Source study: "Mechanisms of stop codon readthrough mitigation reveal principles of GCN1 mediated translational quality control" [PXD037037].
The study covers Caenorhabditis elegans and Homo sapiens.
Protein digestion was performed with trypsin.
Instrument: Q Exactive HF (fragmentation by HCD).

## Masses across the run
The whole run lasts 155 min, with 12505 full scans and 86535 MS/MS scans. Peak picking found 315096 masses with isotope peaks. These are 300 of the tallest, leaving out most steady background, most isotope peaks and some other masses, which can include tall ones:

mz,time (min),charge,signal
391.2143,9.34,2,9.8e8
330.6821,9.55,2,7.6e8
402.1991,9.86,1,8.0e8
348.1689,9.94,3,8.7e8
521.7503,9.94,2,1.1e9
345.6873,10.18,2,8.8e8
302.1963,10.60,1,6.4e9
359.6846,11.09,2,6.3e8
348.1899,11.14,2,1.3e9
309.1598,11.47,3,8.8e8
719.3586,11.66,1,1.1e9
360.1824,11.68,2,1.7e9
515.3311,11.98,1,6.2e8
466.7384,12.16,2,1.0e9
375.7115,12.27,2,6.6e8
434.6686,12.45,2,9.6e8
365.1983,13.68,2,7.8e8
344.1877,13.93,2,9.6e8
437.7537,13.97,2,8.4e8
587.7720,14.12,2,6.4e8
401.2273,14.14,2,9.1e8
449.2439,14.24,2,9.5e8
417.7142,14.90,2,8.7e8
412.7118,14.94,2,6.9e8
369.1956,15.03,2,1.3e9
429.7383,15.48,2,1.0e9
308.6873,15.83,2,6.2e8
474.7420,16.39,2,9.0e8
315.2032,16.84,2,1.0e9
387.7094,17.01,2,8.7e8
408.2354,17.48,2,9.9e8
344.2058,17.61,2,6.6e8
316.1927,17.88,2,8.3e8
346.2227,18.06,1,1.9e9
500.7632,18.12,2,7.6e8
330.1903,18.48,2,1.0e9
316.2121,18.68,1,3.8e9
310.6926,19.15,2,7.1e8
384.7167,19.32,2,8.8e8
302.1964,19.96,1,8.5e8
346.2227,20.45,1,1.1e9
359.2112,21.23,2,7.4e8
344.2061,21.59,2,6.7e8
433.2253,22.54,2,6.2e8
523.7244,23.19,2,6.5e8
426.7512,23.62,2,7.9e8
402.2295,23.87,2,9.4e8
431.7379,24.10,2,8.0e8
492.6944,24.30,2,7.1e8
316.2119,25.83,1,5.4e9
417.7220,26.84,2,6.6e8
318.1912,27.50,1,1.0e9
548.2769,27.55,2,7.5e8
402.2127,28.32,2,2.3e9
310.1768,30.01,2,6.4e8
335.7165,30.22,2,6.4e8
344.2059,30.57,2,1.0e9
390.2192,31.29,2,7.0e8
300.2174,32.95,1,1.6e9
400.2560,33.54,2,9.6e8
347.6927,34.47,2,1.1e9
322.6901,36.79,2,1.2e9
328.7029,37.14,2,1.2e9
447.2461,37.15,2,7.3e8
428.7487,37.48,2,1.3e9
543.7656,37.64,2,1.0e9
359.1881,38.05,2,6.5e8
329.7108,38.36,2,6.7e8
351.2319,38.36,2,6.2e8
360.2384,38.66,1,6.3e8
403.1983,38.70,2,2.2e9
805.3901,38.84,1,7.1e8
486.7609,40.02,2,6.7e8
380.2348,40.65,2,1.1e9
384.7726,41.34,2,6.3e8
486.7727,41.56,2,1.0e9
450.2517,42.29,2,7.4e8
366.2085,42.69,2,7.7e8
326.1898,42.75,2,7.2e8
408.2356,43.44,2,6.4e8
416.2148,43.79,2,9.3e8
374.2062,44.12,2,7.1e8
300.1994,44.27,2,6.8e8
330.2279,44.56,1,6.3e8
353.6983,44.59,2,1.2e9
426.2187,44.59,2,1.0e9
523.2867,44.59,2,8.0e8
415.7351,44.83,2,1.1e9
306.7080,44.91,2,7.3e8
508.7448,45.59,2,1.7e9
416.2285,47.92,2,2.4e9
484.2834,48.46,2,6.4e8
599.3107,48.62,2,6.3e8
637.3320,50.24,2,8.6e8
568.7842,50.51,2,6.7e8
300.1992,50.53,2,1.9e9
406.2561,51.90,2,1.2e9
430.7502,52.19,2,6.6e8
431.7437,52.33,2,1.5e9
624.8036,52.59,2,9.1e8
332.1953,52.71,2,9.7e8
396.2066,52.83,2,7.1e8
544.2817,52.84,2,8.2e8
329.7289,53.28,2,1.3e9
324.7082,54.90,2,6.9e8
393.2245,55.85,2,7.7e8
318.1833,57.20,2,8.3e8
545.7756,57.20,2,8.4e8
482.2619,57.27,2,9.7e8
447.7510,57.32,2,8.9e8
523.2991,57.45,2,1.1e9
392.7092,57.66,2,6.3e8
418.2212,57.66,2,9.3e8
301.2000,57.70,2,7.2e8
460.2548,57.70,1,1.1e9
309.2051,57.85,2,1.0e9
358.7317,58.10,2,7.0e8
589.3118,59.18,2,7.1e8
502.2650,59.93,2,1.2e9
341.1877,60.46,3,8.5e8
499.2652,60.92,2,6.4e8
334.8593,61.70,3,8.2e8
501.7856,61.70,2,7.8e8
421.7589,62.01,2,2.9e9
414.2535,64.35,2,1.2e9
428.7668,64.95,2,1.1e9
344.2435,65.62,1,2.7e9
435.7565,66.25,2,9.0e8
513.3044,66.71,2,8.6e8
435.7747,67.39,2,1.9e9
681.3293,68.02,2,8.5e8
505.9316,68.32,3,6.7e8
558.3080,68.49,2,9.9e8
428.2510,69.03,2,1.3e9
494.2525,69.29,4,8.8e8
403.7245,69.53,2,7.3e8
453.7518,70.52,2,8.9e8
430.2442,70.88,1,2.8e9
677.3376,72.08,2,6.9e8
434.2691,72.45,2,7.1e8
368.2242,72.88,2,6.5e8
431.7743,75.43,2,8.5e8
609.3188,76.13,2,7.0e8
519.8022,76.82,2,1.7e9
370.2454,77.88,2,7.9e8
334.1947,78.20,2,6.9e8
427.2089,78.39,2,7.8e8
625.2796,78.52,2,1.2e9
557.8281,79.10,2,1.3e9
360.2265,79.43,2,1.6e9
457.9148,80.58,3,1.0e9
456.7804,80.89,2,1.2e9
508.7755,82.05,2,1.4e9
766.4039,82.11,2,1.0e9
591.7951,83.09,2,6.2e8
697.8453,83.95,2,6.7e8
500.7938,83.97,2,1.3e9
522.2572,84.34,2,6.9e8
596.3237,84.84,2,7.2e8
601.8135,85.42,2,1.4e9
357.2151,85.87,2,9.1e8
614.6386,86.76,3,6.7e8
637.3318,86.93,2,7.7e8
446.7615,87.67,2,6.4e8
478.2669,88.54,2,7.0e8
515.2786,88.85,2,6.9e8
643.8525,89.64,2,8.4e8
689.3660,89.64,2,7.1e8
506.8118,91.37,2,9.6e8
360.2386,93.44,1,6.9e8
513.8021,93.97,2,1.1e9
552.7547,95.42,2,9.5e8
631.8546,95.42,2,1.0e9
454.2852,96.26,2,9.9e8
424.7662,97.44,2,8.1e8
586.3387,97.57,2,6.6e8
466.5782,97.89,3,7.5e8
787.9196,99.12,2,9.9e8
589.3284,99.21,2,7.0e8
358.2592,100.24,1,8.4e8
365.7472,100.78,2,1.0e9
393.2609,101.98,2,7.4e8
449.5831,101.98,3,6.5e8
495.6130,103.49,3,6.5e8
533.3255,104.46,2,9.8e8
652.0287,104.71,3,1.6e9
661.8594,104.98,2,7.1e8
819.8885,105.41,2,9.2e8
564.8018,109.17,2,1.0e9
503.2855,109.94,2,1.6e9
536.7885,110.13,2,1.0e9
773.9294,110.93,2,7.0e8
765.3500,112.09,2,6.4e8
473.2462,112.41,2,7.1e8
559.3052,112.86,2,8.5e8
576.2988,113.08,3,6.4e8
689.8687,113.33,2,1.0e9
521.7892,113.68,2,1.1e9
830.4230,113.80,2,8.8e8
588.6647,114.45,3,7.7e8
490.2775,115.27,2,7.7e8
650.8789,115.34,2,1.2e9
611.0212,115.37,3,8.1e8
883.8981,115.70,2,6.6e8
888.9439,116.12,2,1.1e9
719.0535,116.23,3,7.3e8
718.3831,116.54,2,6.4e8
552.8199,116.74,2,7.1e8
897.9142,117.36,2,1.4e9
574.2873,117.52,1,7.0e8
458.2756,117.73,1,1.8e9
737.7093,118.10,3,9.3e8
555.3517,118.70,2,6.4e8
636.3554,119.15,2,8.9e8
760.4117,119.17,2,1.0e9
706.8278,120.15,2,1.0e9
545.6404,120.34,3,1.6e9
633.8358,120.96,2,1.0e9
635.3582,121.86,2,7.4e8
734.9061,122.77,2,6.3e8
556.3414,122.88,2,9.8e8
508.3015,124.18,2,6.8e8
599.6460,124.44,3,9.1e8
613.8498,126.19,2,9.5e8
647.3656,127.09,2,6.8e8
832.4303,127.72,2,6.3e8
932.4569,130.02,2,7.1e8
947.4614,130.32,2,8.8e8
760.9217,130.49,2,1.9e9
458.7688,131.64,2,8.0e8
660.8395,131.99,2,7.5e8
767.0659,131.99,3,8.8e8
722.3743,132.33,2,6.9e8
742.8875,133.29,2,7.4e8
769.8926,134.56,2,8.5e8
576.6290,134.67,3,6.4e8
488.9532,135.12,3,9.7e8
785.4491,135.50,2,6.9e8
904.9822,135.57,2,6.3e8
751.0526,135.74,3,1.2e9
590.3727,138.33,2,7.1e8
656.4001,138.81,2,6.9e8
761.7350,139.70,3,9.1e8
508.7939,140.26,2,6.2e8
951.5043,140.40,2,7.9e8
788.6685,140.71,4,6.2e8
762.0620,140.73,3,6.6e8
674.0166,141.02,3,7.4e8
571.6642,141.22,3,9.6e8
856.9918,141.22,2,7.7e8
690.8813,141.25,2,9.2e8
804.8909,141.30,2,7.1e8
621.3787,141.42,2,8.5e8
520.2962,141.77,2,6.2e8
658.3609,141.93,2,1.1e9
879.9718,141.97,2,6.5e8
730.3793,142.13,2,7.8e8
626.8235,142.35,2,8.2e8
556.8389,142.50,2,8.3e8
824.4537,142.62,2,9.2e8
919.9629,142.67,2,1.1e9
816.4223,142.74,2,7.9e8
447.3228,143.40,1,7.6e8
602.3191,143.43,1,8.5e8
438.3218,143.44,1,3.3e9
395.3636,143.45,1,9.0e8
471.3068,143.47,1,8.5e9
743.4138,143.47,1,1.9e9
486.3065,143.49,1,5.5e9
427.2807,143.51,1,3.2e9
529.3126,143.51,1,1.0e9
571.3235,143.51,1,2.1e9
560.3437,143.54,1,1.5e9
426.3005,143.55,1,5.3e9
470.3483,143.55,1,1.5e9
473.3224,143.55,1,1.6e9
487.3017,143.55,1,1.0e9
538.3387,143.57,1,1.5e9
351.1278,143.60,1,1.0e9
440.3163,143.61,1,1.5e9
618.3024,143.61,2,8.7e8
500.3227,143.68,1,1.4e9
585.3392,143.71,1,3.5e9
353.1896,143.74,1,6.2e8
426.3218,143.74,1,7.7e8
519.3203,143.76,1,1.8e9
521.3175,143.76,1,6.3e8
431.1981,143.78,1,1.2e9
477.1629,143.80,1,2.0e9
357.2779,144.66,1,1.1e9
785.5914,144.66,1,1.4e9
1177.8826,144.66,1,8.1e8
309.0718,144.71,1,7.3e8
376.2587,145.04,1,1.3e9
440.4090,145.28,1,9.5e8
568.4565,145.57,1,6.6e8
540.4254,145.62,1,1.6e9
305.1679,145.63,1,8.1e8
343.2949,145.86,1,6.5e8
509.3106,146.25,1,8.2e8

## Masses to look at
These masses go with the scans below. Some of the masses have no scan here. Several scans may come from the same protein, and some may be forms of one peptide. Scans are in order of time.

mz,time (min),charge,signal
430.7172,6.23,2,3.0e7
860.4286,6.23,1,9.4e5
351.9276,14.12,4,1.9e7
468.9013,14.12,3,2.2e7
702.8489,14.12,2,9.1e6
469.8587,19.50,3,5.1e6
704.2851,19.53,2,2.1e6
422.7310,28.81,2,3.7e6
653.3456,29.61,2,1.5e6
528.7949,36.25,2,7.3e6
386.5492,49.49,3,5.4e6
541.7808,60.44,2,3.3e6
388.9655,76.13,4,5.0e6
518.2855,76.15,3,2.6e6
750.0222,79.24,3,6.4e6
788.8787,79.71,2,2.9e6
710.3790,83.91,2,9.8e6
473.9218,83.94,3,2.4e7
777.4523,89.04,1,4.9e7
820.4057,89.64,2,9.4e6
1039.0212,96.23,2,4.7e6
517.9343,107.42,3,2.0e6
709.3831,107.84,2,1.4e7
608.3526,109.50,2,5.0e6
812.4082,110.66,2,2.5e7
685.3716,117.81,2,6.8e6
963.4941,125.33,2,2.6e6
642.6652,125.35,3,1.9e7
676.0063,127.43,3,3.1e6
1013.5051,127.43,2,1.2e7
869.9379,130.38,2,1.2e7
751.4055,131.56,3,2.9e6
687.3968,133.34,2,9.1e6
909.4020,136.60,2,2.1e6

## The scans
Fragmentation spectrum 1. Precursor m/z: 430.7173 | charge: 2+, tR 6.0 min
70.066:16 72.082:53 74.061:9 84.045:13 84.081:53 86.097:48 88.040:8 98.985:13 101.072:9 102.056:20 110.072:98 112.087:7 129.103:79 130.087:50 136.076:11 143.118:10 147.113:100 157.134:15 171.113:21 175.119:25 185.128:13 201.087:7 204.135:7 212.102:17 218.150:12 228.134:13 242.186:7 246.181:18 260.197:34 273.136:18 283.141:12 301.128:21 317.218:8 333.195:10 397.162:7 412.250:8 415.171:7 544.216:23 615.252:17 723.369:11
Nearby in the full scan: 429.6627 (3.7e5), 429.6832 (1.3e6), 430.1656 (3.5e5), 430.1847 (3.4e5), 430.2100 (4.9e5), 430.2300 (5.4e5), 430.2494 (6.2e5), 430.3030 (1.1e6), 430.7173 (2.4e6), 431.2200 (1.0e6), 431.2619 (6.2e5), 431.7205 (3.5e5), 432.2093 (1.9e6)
Peak identities: y1 +K = 147.113 | y2 +V = 246.181 | y3 +A = 317.218 | y6 +YNE = 723.369 | b2 +HY = 301.128 | b3 +N = 415.171 | b4 +E = 544.216 | b5 +A = 615.252 | y1-H2O = 129.103 | y1-NH3 = 130.087 | b3-H2O = 397.162 | a2 = 273.136 | int. AV-CO = 143.118 | int. AV = 171.113 | int. EA = 201.087 | immonium V = 72.082 | immonium E-H2O = 84.045 | immonium K-NH3 = 84.081 | immonium E = 102.056 | immonium H = 110.072 | immonium Y = 136.076
Match: HYNEAVK, almost certain

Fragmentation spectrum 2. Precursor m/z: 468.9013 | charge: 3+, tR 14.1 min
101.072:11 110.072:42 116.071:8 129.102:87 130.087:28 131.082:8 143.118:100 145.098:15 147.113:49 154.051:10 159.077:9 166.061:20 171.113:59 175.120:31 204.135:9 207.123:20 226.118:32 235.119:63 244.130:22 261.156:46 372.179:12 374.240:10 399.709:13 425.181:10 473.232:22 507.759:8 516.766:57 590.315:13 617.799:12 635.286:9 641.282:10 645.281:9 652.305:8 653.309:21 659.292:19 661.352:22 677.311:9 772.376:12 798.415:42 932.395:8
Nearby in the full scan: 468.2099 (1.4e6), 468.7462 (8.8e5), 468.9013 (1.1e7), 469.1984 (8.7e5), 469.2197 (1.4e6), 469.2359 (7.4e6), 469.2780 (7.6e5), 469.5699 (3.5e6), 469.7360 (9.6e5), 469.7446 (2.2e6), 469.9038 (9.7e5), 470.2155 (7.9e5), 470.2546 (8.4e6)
Peak identities: y1 +K = 147.113 | y2 +N = 261.156 | y2^2+ = 131.082 | y3 +I = 374.240 | y5 +SE = 590.315 | y6 +A = 661.352 | y7 +H = 798.415 | y7^2+ = 399.709 | y9^2+ +PH = 516.766 | y11^2+ +SD = 617.799 | y12^2+ +A = 653.309 | b2 +VA = 171.113 | y1-H2O = 129.102 | y1-NH3 = 130.087 | y2-NH3 = 244.130 | y9-H2O^2+ = 507.759 | a2 = 143.118 | int. AS = 159.077 | int. PH-CO = 207.123 | int. PH = 235.119 | int. PHH = 372.179 | int. HASE = 425.181 | int. PHHASE = 659.292 | immonium H = 110.072
Match: VASDPHHASEINK, almost certain

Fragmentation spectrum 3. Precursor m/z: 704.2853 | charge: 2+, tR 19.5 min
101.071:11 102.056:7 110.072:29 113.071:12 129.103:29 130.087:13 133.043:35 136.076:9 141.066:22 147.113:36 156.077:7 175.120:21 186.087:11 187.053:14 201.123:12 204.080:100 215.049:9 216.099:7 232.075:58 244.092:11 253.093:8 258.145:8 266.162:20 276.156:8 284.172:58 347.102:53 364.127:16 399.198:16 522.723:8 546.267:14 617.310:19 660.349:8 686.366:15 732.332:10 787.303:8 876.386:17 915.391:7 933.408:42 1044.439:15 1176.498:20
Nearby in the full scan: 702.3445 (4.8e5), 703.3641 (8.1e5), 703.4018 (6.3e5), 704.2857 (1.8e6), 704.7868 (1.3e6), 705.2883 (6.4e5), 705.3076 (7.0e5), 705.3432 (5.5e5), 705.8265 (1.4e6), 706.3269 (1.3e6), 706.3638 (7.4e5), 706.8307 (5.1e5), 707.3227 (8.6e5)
Peak identities: y1 +K = 147.113 | y2 +H = 284.172 | y3 +D = 399.198 | y4 +F = 546.267 | y5 +A = 617.310 | y6 +D = 732.332 | y8 +GS = 876.386 | y9 +G = 933.408 | y11 +DQ = 1176.498 | b2 +C(+57.02)A = 232.075 | b3 +D = 347.102 | y1-H2O = 129.103 | y1-NH3 = 130.087 | y2-H2O = 266.162 | y9-H2O = 915.391 | y10-NH3 = 1044.439 | y10-NH3^2+ = 522.723 | a1 = 133.043 | a2 = 204.080 | int. QG = 186.087 | int. DQ-CO = 216.099 | int. DQ = 244.092 | int. DH = 253.093 | immonium Q = 101.071 | immonium H = 110.072
Match: C(+57.02)ADQGGSDAFDHK, almost certain

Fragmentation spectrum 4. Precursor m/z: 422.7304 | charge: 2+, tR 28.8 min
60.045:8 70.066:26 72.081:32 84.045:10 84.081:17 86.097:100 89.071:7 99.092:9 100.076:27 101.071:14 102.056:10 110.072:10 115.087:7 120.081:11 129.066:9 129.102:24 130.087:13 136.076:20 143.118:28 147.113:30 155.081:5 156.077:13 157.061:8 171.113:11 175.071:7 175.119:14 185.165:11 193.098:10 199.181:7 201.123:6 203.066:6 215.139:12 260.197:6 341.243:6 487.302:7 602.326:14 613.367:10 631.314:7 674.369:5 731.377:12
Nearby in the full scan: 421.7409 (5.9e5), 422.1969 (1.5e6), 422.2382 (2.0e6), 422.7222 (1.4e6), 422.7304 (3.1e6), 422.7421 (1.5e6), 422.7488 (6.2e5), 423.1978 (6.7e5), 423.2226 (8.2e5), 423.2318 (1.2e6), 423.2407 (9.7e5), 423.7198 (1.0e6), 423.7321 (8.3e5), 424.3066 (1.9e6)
Peak identities: y1 +R = 175.119 | y4 +AQL = 487.302 | y5 +D = 602.326 | y6 +E = 731.377 | a2 = 215.139 | immonium E-H2O = 84.045 | immonium L/I = 86.097 | immonium Q = 101.071 | immonium E = 102.056
Match: LEDAQLR, more likely than not

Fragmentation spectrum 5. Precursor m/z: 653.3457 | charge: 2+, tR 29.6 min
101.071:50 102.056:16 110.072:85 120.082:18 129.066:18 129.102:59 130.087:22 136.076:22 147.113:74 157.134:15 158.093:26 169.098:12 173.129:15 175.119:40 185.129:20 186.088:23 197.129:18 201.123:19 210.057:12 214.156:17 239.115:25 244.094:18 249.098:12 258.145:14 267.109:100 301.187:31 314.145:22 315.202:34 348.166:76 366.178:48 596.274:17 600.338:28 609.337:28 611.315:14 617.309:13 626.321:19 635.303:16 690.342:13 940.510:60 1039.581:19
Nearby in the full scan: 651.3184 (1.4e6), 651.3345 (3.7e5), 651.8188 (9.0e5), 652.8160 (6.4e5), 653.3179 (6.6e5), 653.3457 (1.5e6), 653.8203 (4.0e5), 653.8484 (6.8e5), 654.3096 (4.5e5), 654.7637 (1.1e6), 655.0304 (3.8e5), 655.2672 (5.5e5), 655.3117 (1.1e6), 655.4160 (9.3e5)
Peak identities: y1 +K = 147.113 | y3 +PA = 315.202 | y6 +PST = 600.338 | y10 = 940.510 | y11 +V = 1039.581 | b2 +HE = 267.109 | b3 +V = 366.178 | y1-H2O = 129.102 | y1-NH3 = 130.087 | y2-NH3 = 201.123 | b2-H2O = 249.098 | b3-H2O = 348.166 | b6-H2O = 617.309 | a2 = 239.115 | int. PA = 169.098 | int. VP = 197.129 | immonium E = 102.056 | immonium H = 110.072
Match: HEVPATAPSTPAK, almost certain

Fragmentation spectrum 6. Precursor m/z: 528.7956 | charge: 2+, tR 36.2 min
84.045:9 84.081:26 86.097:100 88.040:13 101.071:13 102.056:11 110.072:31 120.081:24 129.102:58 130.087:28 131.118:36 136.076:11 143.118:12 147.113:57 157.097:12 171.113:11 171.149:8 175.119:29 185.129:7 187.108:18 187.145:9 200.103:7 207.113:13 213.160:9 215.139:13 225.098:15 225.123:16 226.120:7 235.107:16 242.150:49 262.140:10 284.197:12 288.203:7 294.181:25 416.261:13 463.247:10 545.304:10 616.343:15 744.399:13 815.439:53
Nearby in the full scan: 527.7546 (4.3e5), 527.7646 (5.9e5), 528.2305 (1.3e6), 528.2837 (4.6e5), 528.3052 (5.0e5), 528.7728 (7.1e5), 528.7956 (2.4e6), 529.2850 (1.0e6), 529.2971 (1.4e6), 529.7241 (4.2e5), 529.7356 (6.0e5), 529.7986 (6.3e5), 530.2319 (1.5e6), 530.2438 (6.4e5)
Peak identities: no ion series assigned
Match: no peptide assigned

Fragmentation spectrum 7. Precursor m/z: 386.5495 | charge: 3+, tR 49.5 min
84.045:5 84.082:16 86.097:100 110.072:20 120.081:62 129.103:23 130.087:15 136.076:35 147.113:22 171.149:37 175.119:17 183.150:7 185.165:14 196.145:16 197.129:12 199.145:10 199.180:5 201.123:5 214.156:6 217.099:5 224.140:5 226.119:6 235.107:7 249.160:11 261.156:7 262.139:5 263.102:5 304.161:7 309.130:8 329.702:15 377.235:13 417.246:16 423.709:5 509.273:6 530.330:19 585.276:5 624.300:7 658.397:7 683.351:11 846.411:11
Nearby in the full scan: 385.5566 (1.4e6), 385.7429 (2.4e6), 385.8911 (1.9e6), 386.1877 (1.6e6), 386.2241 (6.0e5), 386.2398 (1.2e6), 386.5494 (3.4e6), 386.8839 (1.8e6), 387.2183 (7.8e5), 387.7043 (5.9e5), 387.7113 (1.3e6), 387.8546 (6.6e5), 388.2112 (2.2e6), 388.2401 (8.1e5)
Peak identities: y1 +K = 147.113 | y2 +D = 262.139 | y6 = 683.351 | y7 +Y = 846.411 | y7^2+ = 423.709 | b2 +VV = 199.145 | y1-H2O = 129.103 | y1-NH3 = 130.087 | a2 = 171.149 | int. GNH = 309.130 | immonium K-NH3 = 84.082 | immonium L/I = 86.097 | immonium H = 110.072 | immonium Y = 136.076
Match: VVIYGNHLDK, almost certain

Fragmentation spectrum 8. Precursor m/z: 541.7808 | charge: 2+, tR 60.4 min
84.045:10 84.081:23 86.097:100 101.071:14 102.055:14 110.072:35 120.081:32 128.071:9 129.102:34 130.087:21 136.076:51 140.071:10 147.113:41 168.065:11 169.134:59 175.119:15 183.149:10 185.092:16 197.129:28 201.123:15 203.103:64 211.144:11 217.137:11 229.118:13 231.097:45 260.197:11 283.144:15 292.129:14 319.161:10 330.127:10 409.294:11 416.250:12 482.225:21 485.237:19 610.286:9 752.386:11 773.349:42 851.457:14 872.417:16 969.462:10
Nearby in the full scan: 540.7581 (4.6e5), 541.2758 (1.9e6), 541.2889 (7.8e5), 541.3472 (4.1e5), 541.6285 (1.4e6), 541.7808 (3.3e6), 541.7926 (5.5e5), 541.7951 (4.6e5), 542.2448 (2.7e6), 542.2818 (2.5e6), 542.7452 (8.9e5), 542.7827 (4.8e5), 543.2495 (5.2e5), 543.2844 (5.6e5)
Peak identities: y1 +K = 147.113 | y3 +GD = 319.161 | y4 +Y = 482.225 | y5 +Q = 610.286 | y6 +Y = 773.349 | y7 +V = 872.417 | y8 +P = 969.462 | y8^2+ = 485.237 | b2 +IP = 211.144 | y1-H2O = 129.102 | y1-NH3 = 130.087 | a2 = 183.149 | immonium Q-NH3 = 84.045 | immonium K-NH3 = 84.081 | immonium L/I = 86.097 | immonium Q = 101.071 | immonium Y = 136.076
Match: IPVYQYGDK, almost certain

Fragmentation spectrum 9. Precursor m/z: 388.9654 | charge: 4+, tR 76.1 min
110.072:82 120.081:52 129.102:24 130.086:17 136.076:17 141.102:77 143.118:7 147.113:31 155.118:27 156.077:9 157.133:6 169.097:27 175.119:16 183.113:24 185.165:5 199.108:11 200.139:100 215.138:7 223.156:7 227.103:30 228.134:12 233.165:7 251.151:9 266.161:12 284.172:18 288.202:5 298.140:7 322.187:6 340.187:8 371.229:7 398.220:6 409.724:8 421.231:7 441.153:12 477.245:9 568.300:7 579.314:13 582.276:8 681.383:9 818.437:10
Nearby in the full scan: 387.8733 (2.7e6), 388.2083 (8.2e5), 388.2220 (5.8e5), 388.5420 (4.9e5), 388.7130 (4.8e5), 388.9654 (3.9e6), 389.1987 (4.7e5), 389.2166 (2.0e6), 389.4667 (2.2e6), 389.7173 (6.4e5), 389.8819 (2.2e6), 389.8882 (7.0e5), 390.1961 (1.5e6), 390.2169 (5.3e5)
Peak identities: y1 +K = 147.113 | y2 +H = 284.172 | y3 +H = 421.231 | y4 +F = 568.300 | y5 +I = 681.383 | y6 +H = 818.437 | y6^2+ = 409.724 | y9^2+ +PEI = 579.314 | b2 +NI = 228.134 | y1-H2O = 129.102 | y1-NH3 = 130.086 | y2-H2O = 266.161 | a2 = 200.139 | int. PA-CO = 141.102 | int. PA = 169.097 | int. PE-CO = 199.108 | int. IH-CO = 223.156 | int. PE = 227.103 | int. IH = 251.151 | int. APE = 298.140 | int. PEI = 340.187 | int. HIF = 398.220 | int. PEIH = 477.245 | immonium H = 110.072 | immonium F = 120.081
Match: NIPAPEIHIFHHK, almost certain

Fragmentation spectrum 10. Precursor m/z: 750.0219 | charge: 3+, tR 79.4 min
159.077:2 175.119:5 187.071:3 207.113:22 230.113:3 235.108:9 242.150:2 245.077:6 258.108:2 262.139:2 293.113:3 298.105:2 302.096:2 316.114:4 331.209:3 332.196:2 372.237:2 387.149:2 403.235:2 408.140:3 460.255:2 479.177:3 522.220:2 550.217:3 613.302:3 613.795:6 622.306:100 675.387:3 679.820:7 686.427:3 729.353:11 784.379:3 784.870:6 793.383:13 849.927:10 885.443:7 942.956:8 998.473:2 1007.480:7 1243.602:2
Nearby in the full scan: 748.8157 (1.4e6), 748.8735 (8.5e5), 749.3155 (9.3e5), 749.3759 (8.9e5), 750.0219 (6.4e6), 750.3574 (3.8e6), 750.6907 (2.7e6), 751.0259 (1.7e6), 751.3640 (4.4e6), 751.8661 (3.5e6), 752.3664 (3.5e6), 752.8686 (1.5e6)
Peak identities: y1 +R = 175.119 | y3 +GV = 331.209 | y4 +E = 460.255 | y11 = 1243.602 | y11^2+ = 622.306 | y12^2+ +D = 679.820 | y13^2+ +V = 729.353 | y14^2+ +Q = 793.383 | y15^2+ +L = 849.927 | y16^2+ +A = 885.443 | y17^2+ +D = 942.956 | y18^2+ +E = 1007.480 | b2 +AY = 235.108 | b4 +ED = 479.177 | b5 +A = 550.217 | y11-H2O^2+ = 613.302 | y11-NH3^2+ = 613.795 | y14-H2O^2+ = 784.379 | y14-NH3^2+ = 784.870 | y18-H2O^2+ = 998.473 | a2 = 207.113 | a5 = 522.220 | int. DA-CO = 159.077 | int. DA = 187.071 | int. LQ = 242.150 | int. ED = 245.077 | int. YE = 293.113 | int. EDA-H2O = 298.105 | int. EDA = 316.114 | int. YED = 408.140
Match: AYEDALQVDPSNEEAREGVR, almost certain

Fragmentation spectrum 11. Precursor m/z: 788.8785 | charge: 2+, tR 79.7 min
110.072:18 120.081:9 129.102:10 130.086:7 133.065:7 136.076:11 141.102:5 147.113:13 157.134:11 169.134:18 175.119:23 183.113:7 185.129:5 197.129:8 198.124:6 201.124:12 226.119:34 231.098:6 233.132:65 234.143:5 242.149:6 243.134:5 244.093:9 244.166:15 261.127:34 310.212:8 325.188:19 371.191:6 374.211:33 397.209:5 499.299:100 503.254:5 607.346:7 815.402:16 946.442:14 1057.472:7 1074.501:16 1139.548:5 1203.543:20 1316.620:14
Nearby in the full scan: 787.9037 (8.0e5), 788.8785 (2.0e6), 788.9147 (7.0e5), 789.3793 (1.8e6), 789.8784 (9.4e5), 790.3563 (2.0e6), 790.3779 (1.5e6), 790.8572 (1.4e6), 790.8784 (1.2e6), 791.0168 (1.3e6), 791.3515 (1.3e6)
Peak identities: y1 +R = 175.119 | y5 = 499.299 | y8 +SND = 815.402 | y9 +M = 946.442 | y10 +Q = 1074.501 | y11 +E = 1203.543 | y12 +L = 1316.620 | b2 +M(+15.99)I = 261.127 | b3 +L = 374.211 | b4 +E = 503.254 | y10-NH3 = 1057.472 | b2-CH4SO = 197.129 | b3-CH4SO = 310.212 | a2 = 233.132 | int. PGA = 226.119 | int. LE = 243.134 | int. PGAV = 325.188 | int. LEQ = 371.191
Match: M(+15.99)ILEQMSNDPGAVR, almost certain

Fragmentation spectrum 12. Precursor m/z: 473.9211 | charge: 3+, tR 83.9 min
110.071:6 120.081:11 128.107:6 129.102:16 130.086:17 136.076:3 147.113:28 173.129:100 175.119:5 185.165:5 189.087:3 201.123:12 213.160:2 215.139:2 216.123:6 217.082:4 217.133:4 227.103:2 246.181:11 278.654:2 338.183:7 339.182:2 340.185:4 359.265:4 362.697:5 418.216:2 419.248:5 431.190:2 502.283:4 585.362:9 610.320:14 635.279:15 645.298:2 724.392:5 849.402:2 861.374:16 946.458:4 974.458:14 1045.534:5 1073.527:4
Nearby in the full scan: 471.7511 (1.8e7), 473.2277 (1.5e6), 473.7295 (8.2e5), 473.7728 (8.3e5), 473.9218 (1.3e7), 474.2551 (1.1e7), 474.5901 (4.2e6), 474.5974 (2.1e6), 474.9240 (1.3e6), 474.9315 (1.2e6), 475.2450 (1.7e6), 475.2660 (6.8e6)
Peak identities: y1 +K = 147.113 | y2 +V = 246.181 | y3 +L = 359.265 | y5 +PE = 585.362 | y8^2+ +FRD = 502.283 | y10^2+ +SE = 610.320 | b2 +SL = 201.123 | y1-H2O = 129.102 | y1-NH3 = 130.086 | a2 = 173.129 | int. LV-CO = 185.165 | int. SE-CO = 189.087 | int. LV = 213.160 | int. SE = 217.082 | int. PE = 227.103 | int. PEL = 340.185 | immonium F = 120.081
Match: SLSEFRDPELVK, almost certain

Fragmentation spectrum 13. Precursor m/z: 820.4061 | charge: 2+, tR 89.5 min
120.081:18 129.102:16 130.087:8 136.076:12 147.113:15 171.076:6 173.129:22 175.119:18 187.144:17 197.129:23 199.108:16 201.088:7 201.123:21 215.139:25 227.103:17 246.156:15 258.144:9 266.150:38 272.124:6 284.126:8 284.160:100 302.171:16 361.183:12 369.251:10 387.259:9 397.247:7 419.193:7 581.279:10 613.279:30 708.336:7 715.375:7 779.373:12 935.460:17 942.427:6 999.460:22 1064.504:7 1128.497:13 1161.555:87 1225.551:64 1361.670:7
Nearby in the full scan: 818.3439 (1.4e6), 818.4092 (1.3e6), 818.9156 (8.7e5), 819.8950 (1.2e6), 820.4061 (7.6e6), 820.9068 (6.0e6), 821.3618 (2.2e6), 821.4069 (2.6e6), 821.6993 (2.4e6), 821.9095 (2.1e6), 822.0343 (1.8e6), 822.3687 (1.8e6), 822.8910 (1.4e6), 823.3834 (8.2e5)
Peak identities: y1 +R = 175.119 | y3 +GE = 361.183 | y6 +TM(+15.99)V = 708.336 | y7 +A = 779.373 | y8 +Y = 942.427 | y9 +G = 999.460 | y10 +E = 1128.497 | y11 +P = 1225.551 | y11^2+ = 613.279 | b2 +IT = 215.139 | b3 +S = 302.171 | y7-CH4SO = 715.375 | y9-CH4SO = 935.460 | y10-CH4SO = 1064.504 | y11-CH4SO = 1161.555 | y11-CH4SO^2+ = 581.279 | y13-CH4SO = 1361.670 | b2-H2O = 197.129 | b3-H2O = 284.160 | b4-H2O = 397.247 | a2 = 187.144 | int. SL-CO = 173.129 | int. PE-CO = 199.108 | int. SL = 201.123 | int. PE = 227.103 | int. PEG = 284.126 | int. ATM(+15.99)V = 419.193 | immonium Y = 136.076
Match: ITSLPEGYATM(+15.99)VGER, almost certain

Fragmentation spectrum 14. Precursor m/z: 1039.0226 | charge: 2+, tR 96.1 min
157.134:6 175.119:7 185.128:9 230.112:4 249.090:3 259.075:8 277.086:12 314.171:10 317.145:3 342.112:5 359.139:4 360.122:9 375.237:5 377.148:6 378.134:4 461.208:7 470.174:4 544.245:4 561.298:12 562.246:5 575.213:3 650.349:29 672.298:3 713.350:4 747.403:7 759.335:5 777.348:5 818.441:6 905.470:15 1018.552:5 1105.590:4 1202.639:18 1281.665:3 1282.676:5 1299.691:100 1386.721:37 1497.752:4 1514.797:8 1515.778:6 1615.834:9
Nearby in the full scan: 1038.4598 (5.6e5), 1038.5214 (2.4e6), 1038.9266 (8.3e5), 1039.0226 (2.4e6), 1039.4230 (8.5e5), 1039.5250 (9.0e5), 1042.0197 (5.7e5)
Peak identities: no ion series assigned
Match: none found

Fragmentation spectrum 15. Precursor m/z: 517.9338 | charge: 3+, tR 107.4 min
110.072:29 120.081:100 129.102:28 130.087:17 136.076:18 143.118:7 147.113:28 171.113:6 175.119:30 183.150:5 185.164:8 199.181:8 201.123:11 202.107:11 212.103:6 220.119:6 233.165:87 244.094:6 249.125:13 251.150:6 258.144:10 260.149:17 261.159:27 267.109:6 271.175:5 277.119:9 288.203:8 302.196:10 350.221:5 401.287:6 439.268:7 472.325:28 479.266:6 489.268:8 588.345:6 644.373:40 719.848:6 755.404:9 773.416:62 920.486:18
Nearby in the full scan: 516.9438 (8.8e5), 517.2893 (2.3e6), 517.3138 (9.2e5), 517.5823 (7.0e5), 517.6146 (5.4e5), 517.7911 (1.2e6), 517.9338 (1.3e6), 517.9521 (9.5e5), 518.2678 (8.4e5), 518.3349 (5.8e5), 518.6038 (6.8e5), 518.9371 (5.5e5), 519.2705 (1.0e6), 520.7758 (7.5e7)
Peak identities: y1 +K = 147.113 | y13^2+ = 719.848 | b2 +IG = 171.113 | y1-H2O = 129.102 | y1-NH3 = 130.087 | y2-H2O = 258.144 | a2 = 143.118 | immonium H = 110.072
Match: IGPNMHLDGIDIEK, about even

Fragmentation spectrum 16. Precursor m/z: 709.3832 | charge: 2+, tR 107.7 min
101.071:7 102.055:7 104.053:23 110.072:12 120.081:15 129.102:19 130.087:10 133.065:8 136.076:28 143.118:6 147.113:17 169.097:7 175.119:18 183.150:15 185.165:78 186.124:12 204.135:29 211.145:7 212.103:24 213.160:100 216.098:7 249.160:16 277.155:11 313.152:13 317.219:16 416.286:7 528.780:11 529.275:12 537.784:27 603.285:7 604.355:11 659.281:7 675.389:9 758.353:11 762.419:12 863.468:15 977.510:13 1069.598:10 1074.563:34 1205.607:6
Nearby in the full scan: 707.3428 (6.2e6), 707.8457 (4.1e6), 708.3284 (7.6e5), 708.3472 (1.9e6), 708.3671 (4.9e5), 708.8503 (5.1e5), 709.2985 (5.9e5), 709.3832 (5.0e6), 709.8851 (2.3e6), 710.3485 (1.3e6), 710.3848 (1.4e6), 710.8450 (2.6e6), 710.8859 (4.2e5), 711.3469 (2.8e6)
Peak identities: y1 +K = 147.113 | y2 +G = 204.135 | y3 +I = 317.219 | y4 +V = 416.286 | y6 +GM = 604.355 | y7 +A = 675.389 | y8 +S = 762.419 | y9 +T = 863.468 | y10 +N = 977.510 | y11 +P = 1074.563 | y11^2+ = 537.784 | y12 +M = 1205.607 | b2 +IV = 213.160 | y1-H2O = 129.102 | y1-NH3 = 130.087 | y2-H2O = 186.124 | y11-H2O^2+ = 528.780 | y11-NH3^2+ = 529.275 | a2 = 185.165 | int. PN = 212.103 | int. NT = 216.098 | int. PNT = 313.152 | immonium M = 104.053
Match: IVMPNTSAGMVIGK, almost certain

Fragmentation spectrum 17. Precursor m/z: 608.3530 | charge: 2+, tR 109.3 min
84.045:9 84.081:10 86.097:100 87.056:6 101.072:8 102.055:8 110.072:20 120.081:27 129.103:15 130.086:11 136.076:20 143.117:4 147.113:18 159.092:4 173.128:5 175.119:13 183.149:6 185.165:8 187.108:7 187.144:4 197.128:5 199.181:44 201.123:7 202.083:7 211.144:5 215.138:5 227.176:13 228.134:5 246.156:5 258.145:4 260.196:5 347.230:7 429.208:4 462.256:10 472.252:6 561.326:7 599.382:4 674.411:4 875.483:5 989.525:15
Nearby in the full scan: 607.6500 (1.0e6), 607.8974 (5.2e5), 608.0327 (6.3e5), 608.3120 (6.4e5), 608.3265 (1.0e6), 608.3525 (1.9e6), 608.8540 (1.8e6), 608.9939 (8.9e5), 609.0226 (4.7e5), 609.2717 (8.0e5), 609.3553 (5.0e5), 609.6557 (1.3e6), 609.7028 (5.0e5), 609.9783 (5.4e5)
Peak identities: y1 +K = 147.113 | y2 +L = 260.196 | y3 +S = 347.230 | y4 +D = 462.256 | y5 +V = 561.326 | y6 +L = 674.411 | y8 +SN = 875.483 | y9 +N = 989.525 | b2 +LL = 227.176 | y1-H2O = 129.103 | y1-NH3 = 130.086 | a2 = 199.181 | int. SL-CO = 173.128 | int. SL = 201.123 | int. NS = 202.083 | int. LN = 228.134 | int. LNSN = 429.208 | immonium K-NH3 = 84.081 | immonium L/I = 86.097 | immonium N = 87.056
Match: LLNSNLVDSLK, almost certain

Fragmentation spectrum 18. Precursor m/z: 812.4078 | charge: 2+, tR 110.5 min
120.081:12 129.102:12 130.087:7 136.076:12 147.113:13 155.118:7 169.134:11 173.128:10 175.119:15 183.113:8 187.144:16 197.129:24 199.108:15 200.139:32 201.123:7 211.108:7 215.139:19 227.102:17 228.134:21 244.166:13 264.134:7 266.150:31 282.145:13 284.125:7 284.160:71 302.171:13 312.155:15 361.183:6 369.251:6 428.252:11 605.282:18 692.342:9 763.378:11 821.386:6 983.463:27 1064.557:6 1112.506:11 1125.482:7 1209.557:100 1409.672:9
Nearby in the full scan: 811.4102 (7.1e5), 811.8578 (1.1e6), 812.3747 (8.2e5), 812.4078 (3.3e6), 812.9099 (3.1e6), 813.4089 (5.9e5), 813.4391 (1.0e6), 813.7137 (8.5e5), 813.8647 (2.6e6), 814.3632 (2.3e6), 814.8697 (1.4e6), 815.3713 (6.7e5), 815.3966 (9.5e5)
Relative to scan 13, this peptide measures about 16.00 Da lighter. Recurring here: scan 13's b2, b3, y1 and y3. Shifted by that mass: scan 13's y6 to 692.342, y7 to 763.378, y9 to 983.463, y10 to 1112.506, y11 to 1209.557.
Peak identities: y1 +R = 175.119 | y3 +GE = 361.183 | y6 +TMV = 692.342 | y7 +A = 763.378 | y9 +GY = 983.463 | y10 +E = 1112.506 | y11 +P = 1209.557 | y11^2+ = 605.282 | y13 +SL = 1409.672 | b2 +IT = 215.139 | b3 +S = 302.171 | b2-H2O = 197.129 | b3-H2O = 284.160 | a2 = 187.144 | int. SL-CO = 173.128 | int. SL-H2O = 183.113 | int. PE-CO = 199.108 | int. SL = 201.123 | int. PE = 227.102 | int. PEG = 284.125 | immonium Y = 136.076
Match: ITSLPEGYATMVGER, almost certain

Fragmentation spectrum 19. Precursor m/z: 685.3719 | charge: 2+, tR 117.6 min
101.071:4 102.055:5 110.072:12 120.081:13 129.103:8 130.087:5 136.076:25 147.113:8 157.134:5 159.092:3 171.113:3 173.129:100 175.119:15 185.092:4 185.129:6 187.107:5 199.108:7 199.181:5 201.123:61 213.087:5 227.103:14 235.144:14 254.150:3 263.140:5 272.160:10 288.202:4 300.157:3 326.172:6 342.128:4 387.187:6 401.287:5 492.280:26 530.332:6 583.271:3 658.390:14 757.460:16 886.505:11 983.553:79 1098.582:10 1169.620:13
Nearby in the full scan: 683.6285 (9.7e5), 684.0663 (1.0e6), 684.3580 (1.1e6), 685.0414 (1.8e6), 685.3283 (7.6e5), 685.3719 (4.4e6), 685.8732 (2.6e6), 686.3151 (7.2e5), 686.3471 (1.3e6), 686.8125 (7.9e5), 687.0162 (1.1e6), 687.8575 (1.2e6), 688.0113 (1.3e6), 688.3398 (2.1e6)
Peak identities: y1 +R = 175.119 | y2 +L = 288.202 | y3 +I = 401.287 | y4 +E = 530.332 | y5 +Q = 658.390 | y6 +V = 757.460 | y7 +E = 886.505 | y8 +P = 983.553 | y8^2+ = 492.280 | y9 +D = 1098.582 | y10 +A = 1169.620 | b2 +SL = 201.123 | b3 +A = 272.160 | b4 +D = 387.187 | b3-H2O = 254.150 | a2 = 173.129 | int. LA-CO = 157.134 | int. DP-CO = 185.092 | int. LA = 185.129 | int. PE-CO = 199.108 | int. DP = 213.087 | int. PE = 227.103 | int. LAD = 300.157 | int. PEV = 326.172 | int. DPE = 342.128 | int. PEVQE = 583.271 | immonium Q = 101.071 | immonium E = 102.055
Match: SLADPEVQEILR, almost certain

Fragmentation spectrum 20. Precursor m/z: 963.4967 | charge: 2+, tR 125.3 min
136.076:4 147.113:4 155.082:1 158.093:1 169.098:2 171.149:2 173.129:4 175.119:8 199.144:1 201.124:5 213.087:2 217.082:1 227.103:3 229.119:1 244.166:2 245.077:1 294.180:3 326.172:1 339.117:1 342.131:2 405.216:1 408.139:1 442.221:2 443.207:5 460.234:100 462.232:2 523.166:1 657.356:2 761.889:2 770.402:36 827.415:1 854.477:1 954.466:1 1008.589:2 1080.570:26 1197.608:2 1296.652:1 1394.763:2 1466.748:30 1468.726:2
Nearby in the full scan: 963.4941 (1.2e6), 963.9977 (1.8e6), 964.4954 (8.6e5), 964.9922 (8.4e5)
Against scan 19, the neutral mass is about 556.25 Da heavier. Shared peaks include scan 19's b2 and y1. Shifted by that mass, divided by the ion's charge: that scan's y8^2+ to 770.402 (y13^2+ here).
Peak identities: y1 +R = 175.119 | y4 +PGM = 460.234 | y11^2+ = 657.356 | y13^2+ +PE = 770.402 | b2 +SL = 201.124 | b13 = 1466.748 | y1-NH3 = 158.093 | y4-H2O = 442.221 | y4-NH3 = 443.207 | y7-NH3 = 827.415 | y10-NH3 = 1197.608 | y13-NH3^2+ = 761.889 | a2 = 173.129 | a3 = 244.166 | int. PG = 155.082 | int. DP = 213.087 | int. PE = 227.103 | int. EV = 229.119 | int. PEV = 326.172 | int. DPE = 342.131
Match: SLADPEVQEILRDPGMR, highly likely

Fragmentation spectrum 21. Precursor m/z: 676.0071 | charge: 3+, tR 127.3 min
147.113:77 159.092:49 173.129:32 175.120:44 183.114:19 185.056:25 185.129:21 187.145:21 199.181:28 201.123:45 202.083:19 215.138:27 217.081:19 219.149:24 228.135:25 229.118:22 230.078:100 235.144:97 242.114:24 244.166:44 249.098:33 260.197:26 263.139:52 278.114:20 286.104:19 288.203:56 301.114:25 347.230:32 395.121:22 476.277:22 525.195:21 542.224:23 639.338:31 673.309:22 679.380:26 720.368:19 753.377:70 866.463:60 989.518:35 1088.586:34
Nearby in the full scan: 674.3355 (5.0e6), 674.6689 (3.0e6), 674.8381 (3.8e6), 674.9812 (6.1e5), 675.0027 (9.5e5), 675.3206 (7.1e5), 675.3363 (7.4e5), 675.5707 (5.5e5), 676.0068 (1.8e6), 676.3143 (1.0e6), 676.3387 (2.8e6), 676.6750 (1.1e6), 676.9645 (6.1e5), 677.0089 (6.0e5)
Peak identities: y1 +K = 147.113 | y3 +TV = 347.230 | y4 +E = 476.277 | y5 +Y = 639.338 | y6 +N = 753.377 | y7 +I = 866.463 | b2 +DN = 230.078 | b3 +A = 301.114 | b7 = 673.309 | b6-H2O = 542.224 | a2 = 202.083
Match: DNATSAIATDSLINYETVK, almost certain

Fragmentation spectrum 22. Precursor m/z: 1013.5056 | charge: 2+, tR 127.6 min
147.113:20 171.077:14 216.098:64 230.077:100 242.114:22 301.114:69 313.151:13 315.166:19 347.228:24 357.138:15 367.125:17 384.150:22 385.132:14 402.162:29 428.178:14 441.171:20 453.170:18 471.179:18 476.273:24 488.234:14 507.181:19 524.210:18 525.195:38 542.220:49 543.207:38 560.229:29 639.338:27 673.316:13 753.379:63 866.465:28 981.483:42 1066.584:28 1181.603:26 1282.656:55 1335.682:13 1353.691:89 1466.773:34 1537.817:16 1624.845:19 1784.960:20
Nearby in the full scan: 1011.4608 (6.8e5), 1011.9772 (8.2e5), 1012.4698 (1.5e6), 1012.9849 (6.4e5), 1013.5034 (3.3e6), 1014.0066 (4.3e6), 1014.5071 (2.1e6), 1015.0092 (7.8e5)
The same neutral mass as scan 21, at another charge and at about the same time. Recurring here: scan 21's b3, b7, y1, y3, y4, y5, y6 and y7.
Peak identities: y1 +K = 147.113 | y3 +TV = 347.228 | y4 +E = 476.273 | y5 +Y = 639.338 | y6 +N = 753.379 | y7 +I = 866.465 | y9 +SL = 1066.584 | y10 +D = 1181.603 | y11 +T = 1282.656 | y12 +A = 1353.691 | y13 +I = 1466.773 | y14 +A = 1537.817 | y15 +S = 1624.845 | b2 +DN = 230.077 | b3 +A = 301.114 | b4 +T = 402.162 | b6 +SA = 560.229 | b7 +I = 673.316 | y12-H2O = 1335.682 | b4-H2O = 384.150 | b4-NH3 = 385.132 | b5-H2O = 471.179 | b6-H2O = 542.220 | b6-NH3 = 543.207
Match: DNATSAIATDSLINYETVK, almost certain

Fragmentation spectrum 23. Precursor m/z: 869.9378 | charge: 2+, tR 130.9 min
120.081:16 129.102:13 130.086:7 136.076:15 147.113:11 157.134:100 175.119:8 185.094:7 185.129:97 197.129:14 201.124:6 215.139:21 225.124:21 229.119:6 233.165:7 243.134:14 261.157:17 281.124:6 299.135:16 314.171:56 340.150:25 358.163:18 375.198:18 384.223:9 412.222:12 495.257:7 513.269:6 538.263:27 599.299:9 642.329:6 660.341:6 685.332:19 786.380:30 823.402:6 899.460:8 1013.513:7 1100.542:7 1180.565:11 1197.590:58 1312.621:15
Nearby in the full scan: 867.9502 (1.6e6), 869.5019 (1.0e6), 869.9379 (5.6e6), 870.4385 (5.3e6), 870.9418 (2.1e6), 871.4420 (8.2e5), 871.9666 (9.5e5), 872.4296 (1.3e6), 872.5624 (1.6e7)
Peak identities: y1 +K = 147.113 | y2 +N = 261.157 | y3 +N = 375.198 | y4 +Y = 538.263 | y5 +F = 685.332 | y6 +T = 786.380 | y7 +I = 899.460 | y8 +N = 1013.513 | y9 +S = 1100.542 | y10 +P = 1197.590 | y10^2+ = 599.299 | y11 +D = 1312.621 | b2 +AI = 185.129 | b3 +E = 314.171 | y1-H2O = 129.102 | y1-NH3 = 130.086 | y10-NH3 = 1180.565 | a2 = 157.134 | int. PS = 185.094 | int. IT-H2O = 197.129 | int. LD-CO = 201.124 | int. IT = 215.139 | int. IE-H2O = 225.124 | int. LD = 229.119 | int. IE = 243.134 | int. PSN-H2O = 281.124 | int. PSN = 299.135 | int. ELD-H2O = 340.150 | int. ELD = 358.163 | int. PSNI = 412.222 | int. PSNIT = 513.269 | int. PSNITF = 660.341 | immonium F = 120.081 | immonium Y = 136.076
Match: AIELDPSNITFYNNK, almost certain

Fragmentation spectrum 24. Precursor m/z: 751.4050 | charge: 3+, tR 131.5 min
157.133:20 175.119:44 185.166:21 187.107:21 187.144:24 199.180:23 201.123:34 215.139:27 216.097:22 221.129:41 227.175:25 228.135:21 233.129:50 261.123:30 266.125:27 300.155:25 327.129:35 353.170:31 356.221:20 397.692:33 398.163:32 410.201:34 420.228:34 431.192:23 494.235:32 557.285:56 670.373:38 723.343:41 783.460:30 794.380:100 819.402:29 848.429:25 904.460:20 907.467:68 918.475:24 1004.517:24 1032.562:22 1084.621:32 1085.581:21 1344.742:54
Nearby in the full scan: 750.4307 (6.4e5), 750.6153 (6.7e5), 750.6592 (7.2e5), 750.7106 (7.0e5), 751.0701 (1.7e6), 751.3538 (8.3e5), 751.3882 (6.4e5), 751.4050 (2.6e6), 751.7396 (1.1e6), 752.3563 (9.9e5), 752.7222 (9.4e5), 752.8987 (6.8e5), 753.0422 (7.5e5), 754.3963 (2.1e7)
Peak identities: y3 +C(+57.02)LK = 420.228 | y4 +H = 557.285 | y5 +L = 670.373 | y6 +I = 783.460 | y9 +STI = 1084.621 | y11 +PY = 1344.742 | b2 +HQ = 266.125 | b4 +VE = 494.235 | b6 +TQ = 723.343 | b7 +A = 794.380 | b7^2+ = 397.692 | b8 +L = 907.467 | b9 +P = 1004.517 | b6-H2O^2+ = 353.170 | int. TI-CO = 187.144 | int. II-CO = 199.180 | int. TI = 215.139 | int. II = 227.175 | int. QV = 228.135 | int. PY-CO = 233.129 | int. PY = 261.123
Match: HQVETQALPYSTIILHC(+57.02)LK selected as M+1, almost certain

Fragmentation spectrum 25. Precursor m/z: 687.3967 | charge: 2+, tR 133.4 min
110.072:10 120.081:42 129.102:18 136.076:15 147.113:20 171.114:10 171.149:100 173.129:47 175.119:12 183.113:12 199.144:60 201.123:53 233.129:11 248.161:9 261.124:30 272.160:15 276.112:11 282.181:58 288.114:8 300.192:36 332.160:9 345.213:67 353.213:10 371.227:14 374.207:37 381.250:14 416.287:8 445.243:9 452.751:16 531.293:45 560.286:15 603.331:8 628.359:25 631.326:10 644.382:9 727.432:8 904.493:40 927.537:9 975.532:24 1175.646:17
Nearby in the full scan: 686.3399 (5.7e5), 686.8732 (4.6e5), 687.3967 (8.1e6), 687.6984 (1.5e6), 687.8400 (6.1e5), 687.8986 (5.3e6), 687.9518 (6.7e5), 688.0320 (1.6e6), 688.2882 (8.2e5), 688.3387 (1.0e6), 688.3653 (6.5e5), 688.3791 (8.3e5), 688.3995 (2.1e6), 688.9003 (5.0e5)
Peak identities: y1 +K = 147.113 | y2 +T = 248.161 | y3 +P = 345.213 | y4 +W = 531.293 | y5 +I = 644.382 | y7 +PY = 904.493 | y7^2+ = 452.751 | y8 +A = 975.532 | y10 +TV = 1175.646 | b2 +VV = 199.144 | b3 +T = 300.192 | y1-H2O = 129.102 | b3-H2O = 282.181 | b4-H2O = 381.250 | a2 = 171.149 | int. VA = 171.114 | int. VT-CO = 173.129 | int. VT-H2O = 183.113 | int. VT = 201.123 | int. PY-CO = 233.129 | int. PY = 261.124 | int. TVA = 272.160 | int. APY = 332.160 | int. VTVA = 371.227 | int. PYI = 374.207 | int. APYI = 445.243 | int. PYIW = 560.286 | immonium Y = 136.076
Match: VVTVAPYIWPTK, almost certain

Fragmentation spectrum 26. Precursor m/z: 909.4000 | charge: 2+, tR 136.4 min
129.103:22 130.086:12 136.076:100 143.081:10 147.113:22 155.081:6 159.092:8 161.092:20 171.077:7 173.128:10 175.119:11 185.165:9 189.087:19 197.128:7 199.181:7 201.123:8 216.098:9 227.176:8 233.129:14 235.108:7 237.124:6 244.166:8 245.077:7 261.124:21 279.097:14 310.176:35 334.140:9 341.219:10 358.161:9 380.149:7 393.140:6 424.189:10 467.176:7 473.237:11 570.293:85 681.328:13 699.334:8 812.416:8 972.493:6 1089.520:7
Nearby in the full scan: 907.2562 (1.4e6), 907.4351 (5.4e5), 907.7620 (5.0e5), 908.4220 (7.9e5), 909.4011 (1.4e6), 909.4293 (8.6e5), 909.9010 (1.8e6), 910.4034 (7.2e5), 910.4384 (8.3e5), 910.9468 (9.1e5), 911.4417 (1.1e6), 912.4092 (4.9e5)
Peak identities: y1 +K = 147.113 | y2 +Y = 310.176 | y3 +Y = 473.237 | y4 +P = 570.293 | y5 +E = 699.334 | y6 +L = 812.416 | y8 +NY = 1089.520 | b2 +ST = 189.087 | b4 +YD = 467.176 | y1-H2O = 129.103 | y1-NH3 = 130.086 | y5-H2O = 681.328 | b2-H2O = 171.077 | b3-H2O = 334.140 | a2 = 161.092 | int. PY-CO = 233.129 | int. PY = 261.124 | int. YD = 279.097 | int. DNY = 393.140 | int. PYY = 424.189 | immonium Y = 136.076
Match: STYDFDNYLEPYYK, almost certain

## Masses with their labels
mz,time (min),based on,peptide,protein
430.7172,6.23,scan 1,HYNEAVK,sti-1
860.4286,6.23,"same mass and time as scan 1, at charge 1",HYNEAVK,sti-1
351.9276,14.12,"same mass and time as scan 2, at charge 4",VASDPHHASEINK,nova-1
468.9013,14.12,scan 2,VASDPHHASEINK,nova-1
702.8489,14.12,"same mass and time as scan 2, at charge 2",VASDPHHASEINK,nova-1
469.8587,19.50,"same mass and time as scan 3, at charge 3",C(+57.02)ADQGGSDAFDHK,nova-1
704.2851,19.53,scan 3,C(+57.02)ADQGGSDAFDHK,nova-1
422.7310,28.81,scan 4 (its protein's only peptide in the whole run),LEDAQLR (uncertain),"WWC3, if the peptide is right (rests on one peptide)"
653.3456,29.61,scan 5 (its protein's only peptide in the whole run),HEVPATAPSTPAK,lin-36 (rests on one peptide)
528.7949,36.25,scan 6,no label,-
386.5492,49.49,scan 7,VVIYGNHLDK,cnnm-1
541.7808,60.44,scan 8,IPVYQYGDK,cnnm-1
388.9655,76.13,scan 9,NIPAPEIHIFHHK,ddo-3
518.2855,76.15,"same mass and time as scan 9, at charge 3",NIPAPEIHIFHHK,ddo-3
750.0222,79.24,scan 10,AYEDALQVDPSNEEAREGVR,sti-1
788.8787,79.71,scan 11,M(+15.99)ILEQMSNDPGAVR,sti-1
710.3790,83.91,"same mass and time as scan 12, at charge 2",SLSEFRDPELVK,sti-1
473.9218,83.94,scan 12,SLSEFRDPELVK,sti-1
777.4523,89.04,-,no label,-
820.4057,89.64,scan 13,ITSLPEGYATM(+15.99)VGER,hmt-1
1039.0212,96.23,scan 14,no label,-
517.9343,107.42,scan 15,IGPNMHLDGIDIEK (uncertain),"ugt-57, if the peptide is right"
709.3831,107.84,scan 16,IVMPNTSAGMVIGK,nova-1
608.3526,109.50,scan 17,LLNSNLVDSLK,ugt-57
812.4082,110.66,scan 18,ITSLPEGYATMVGER,hmt-1
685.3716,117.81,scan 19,SLADPEVQEILR,sti-1
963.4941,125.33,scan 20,SLADPEVQEILRDPGMR,sti-1
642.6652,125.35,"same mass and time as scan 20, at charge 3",SLADPEVQEILRDPGMR,sti-1
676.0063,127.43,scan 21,DNATSAIATDSLINYETVK,hmt-1
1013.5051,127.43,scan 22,DNATSAIATDSLINYETVK,hmt-1
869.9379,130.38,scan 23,AIELDPSNITFYNNK,sti-1
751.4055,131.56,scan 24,HQVETQALPYSTIILHC(+57.02)LK selected as M+1,MPN domain-containing protein (Q93568)
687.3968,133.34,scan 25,VVTVAPYIWPTK,hmt-1
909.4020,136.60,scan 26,STYDFDNYLEPYYK,ugt-57

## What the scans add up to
- Scans 1, 10, 11, 12, 19, 20 and 23: 7 peptides of Stress-induced-phosphoprotein 1 (sti-1, O16259). These scans cover residues 31-45, 106-117, 162-168, 230-249 and 266-296 of its 320 residues.
- Scans 2, 3 and 16: 3 peptides of K Homology domain-containing protein (nova-1, A0A4V0ILI5). These scans cover residues 120-132, 142-155 and 211-223 of its 417 residues.
- Scans 7 and 8: 2 peptides of Metal transporter cnnm-1 (cnnm-1, A3QM97). These scans cover residues 102-111 and 425-433 of its 811 residues.
- Scans 13, 18, 21, 22 and 25: 3 peptides of Heavy metal tolerance factor 1 (hmt-1, G5EFD4). These scans cover residues 208-219, 405-423 and 669-683 of its 801 residues.
- Scans 17 and 26: 2 peptides of glucuronosyltransferase (ugt-57, Q19082). These scans cover residues 98-111 and 120-130 of its 558 residues. Scan 15 may belong here too.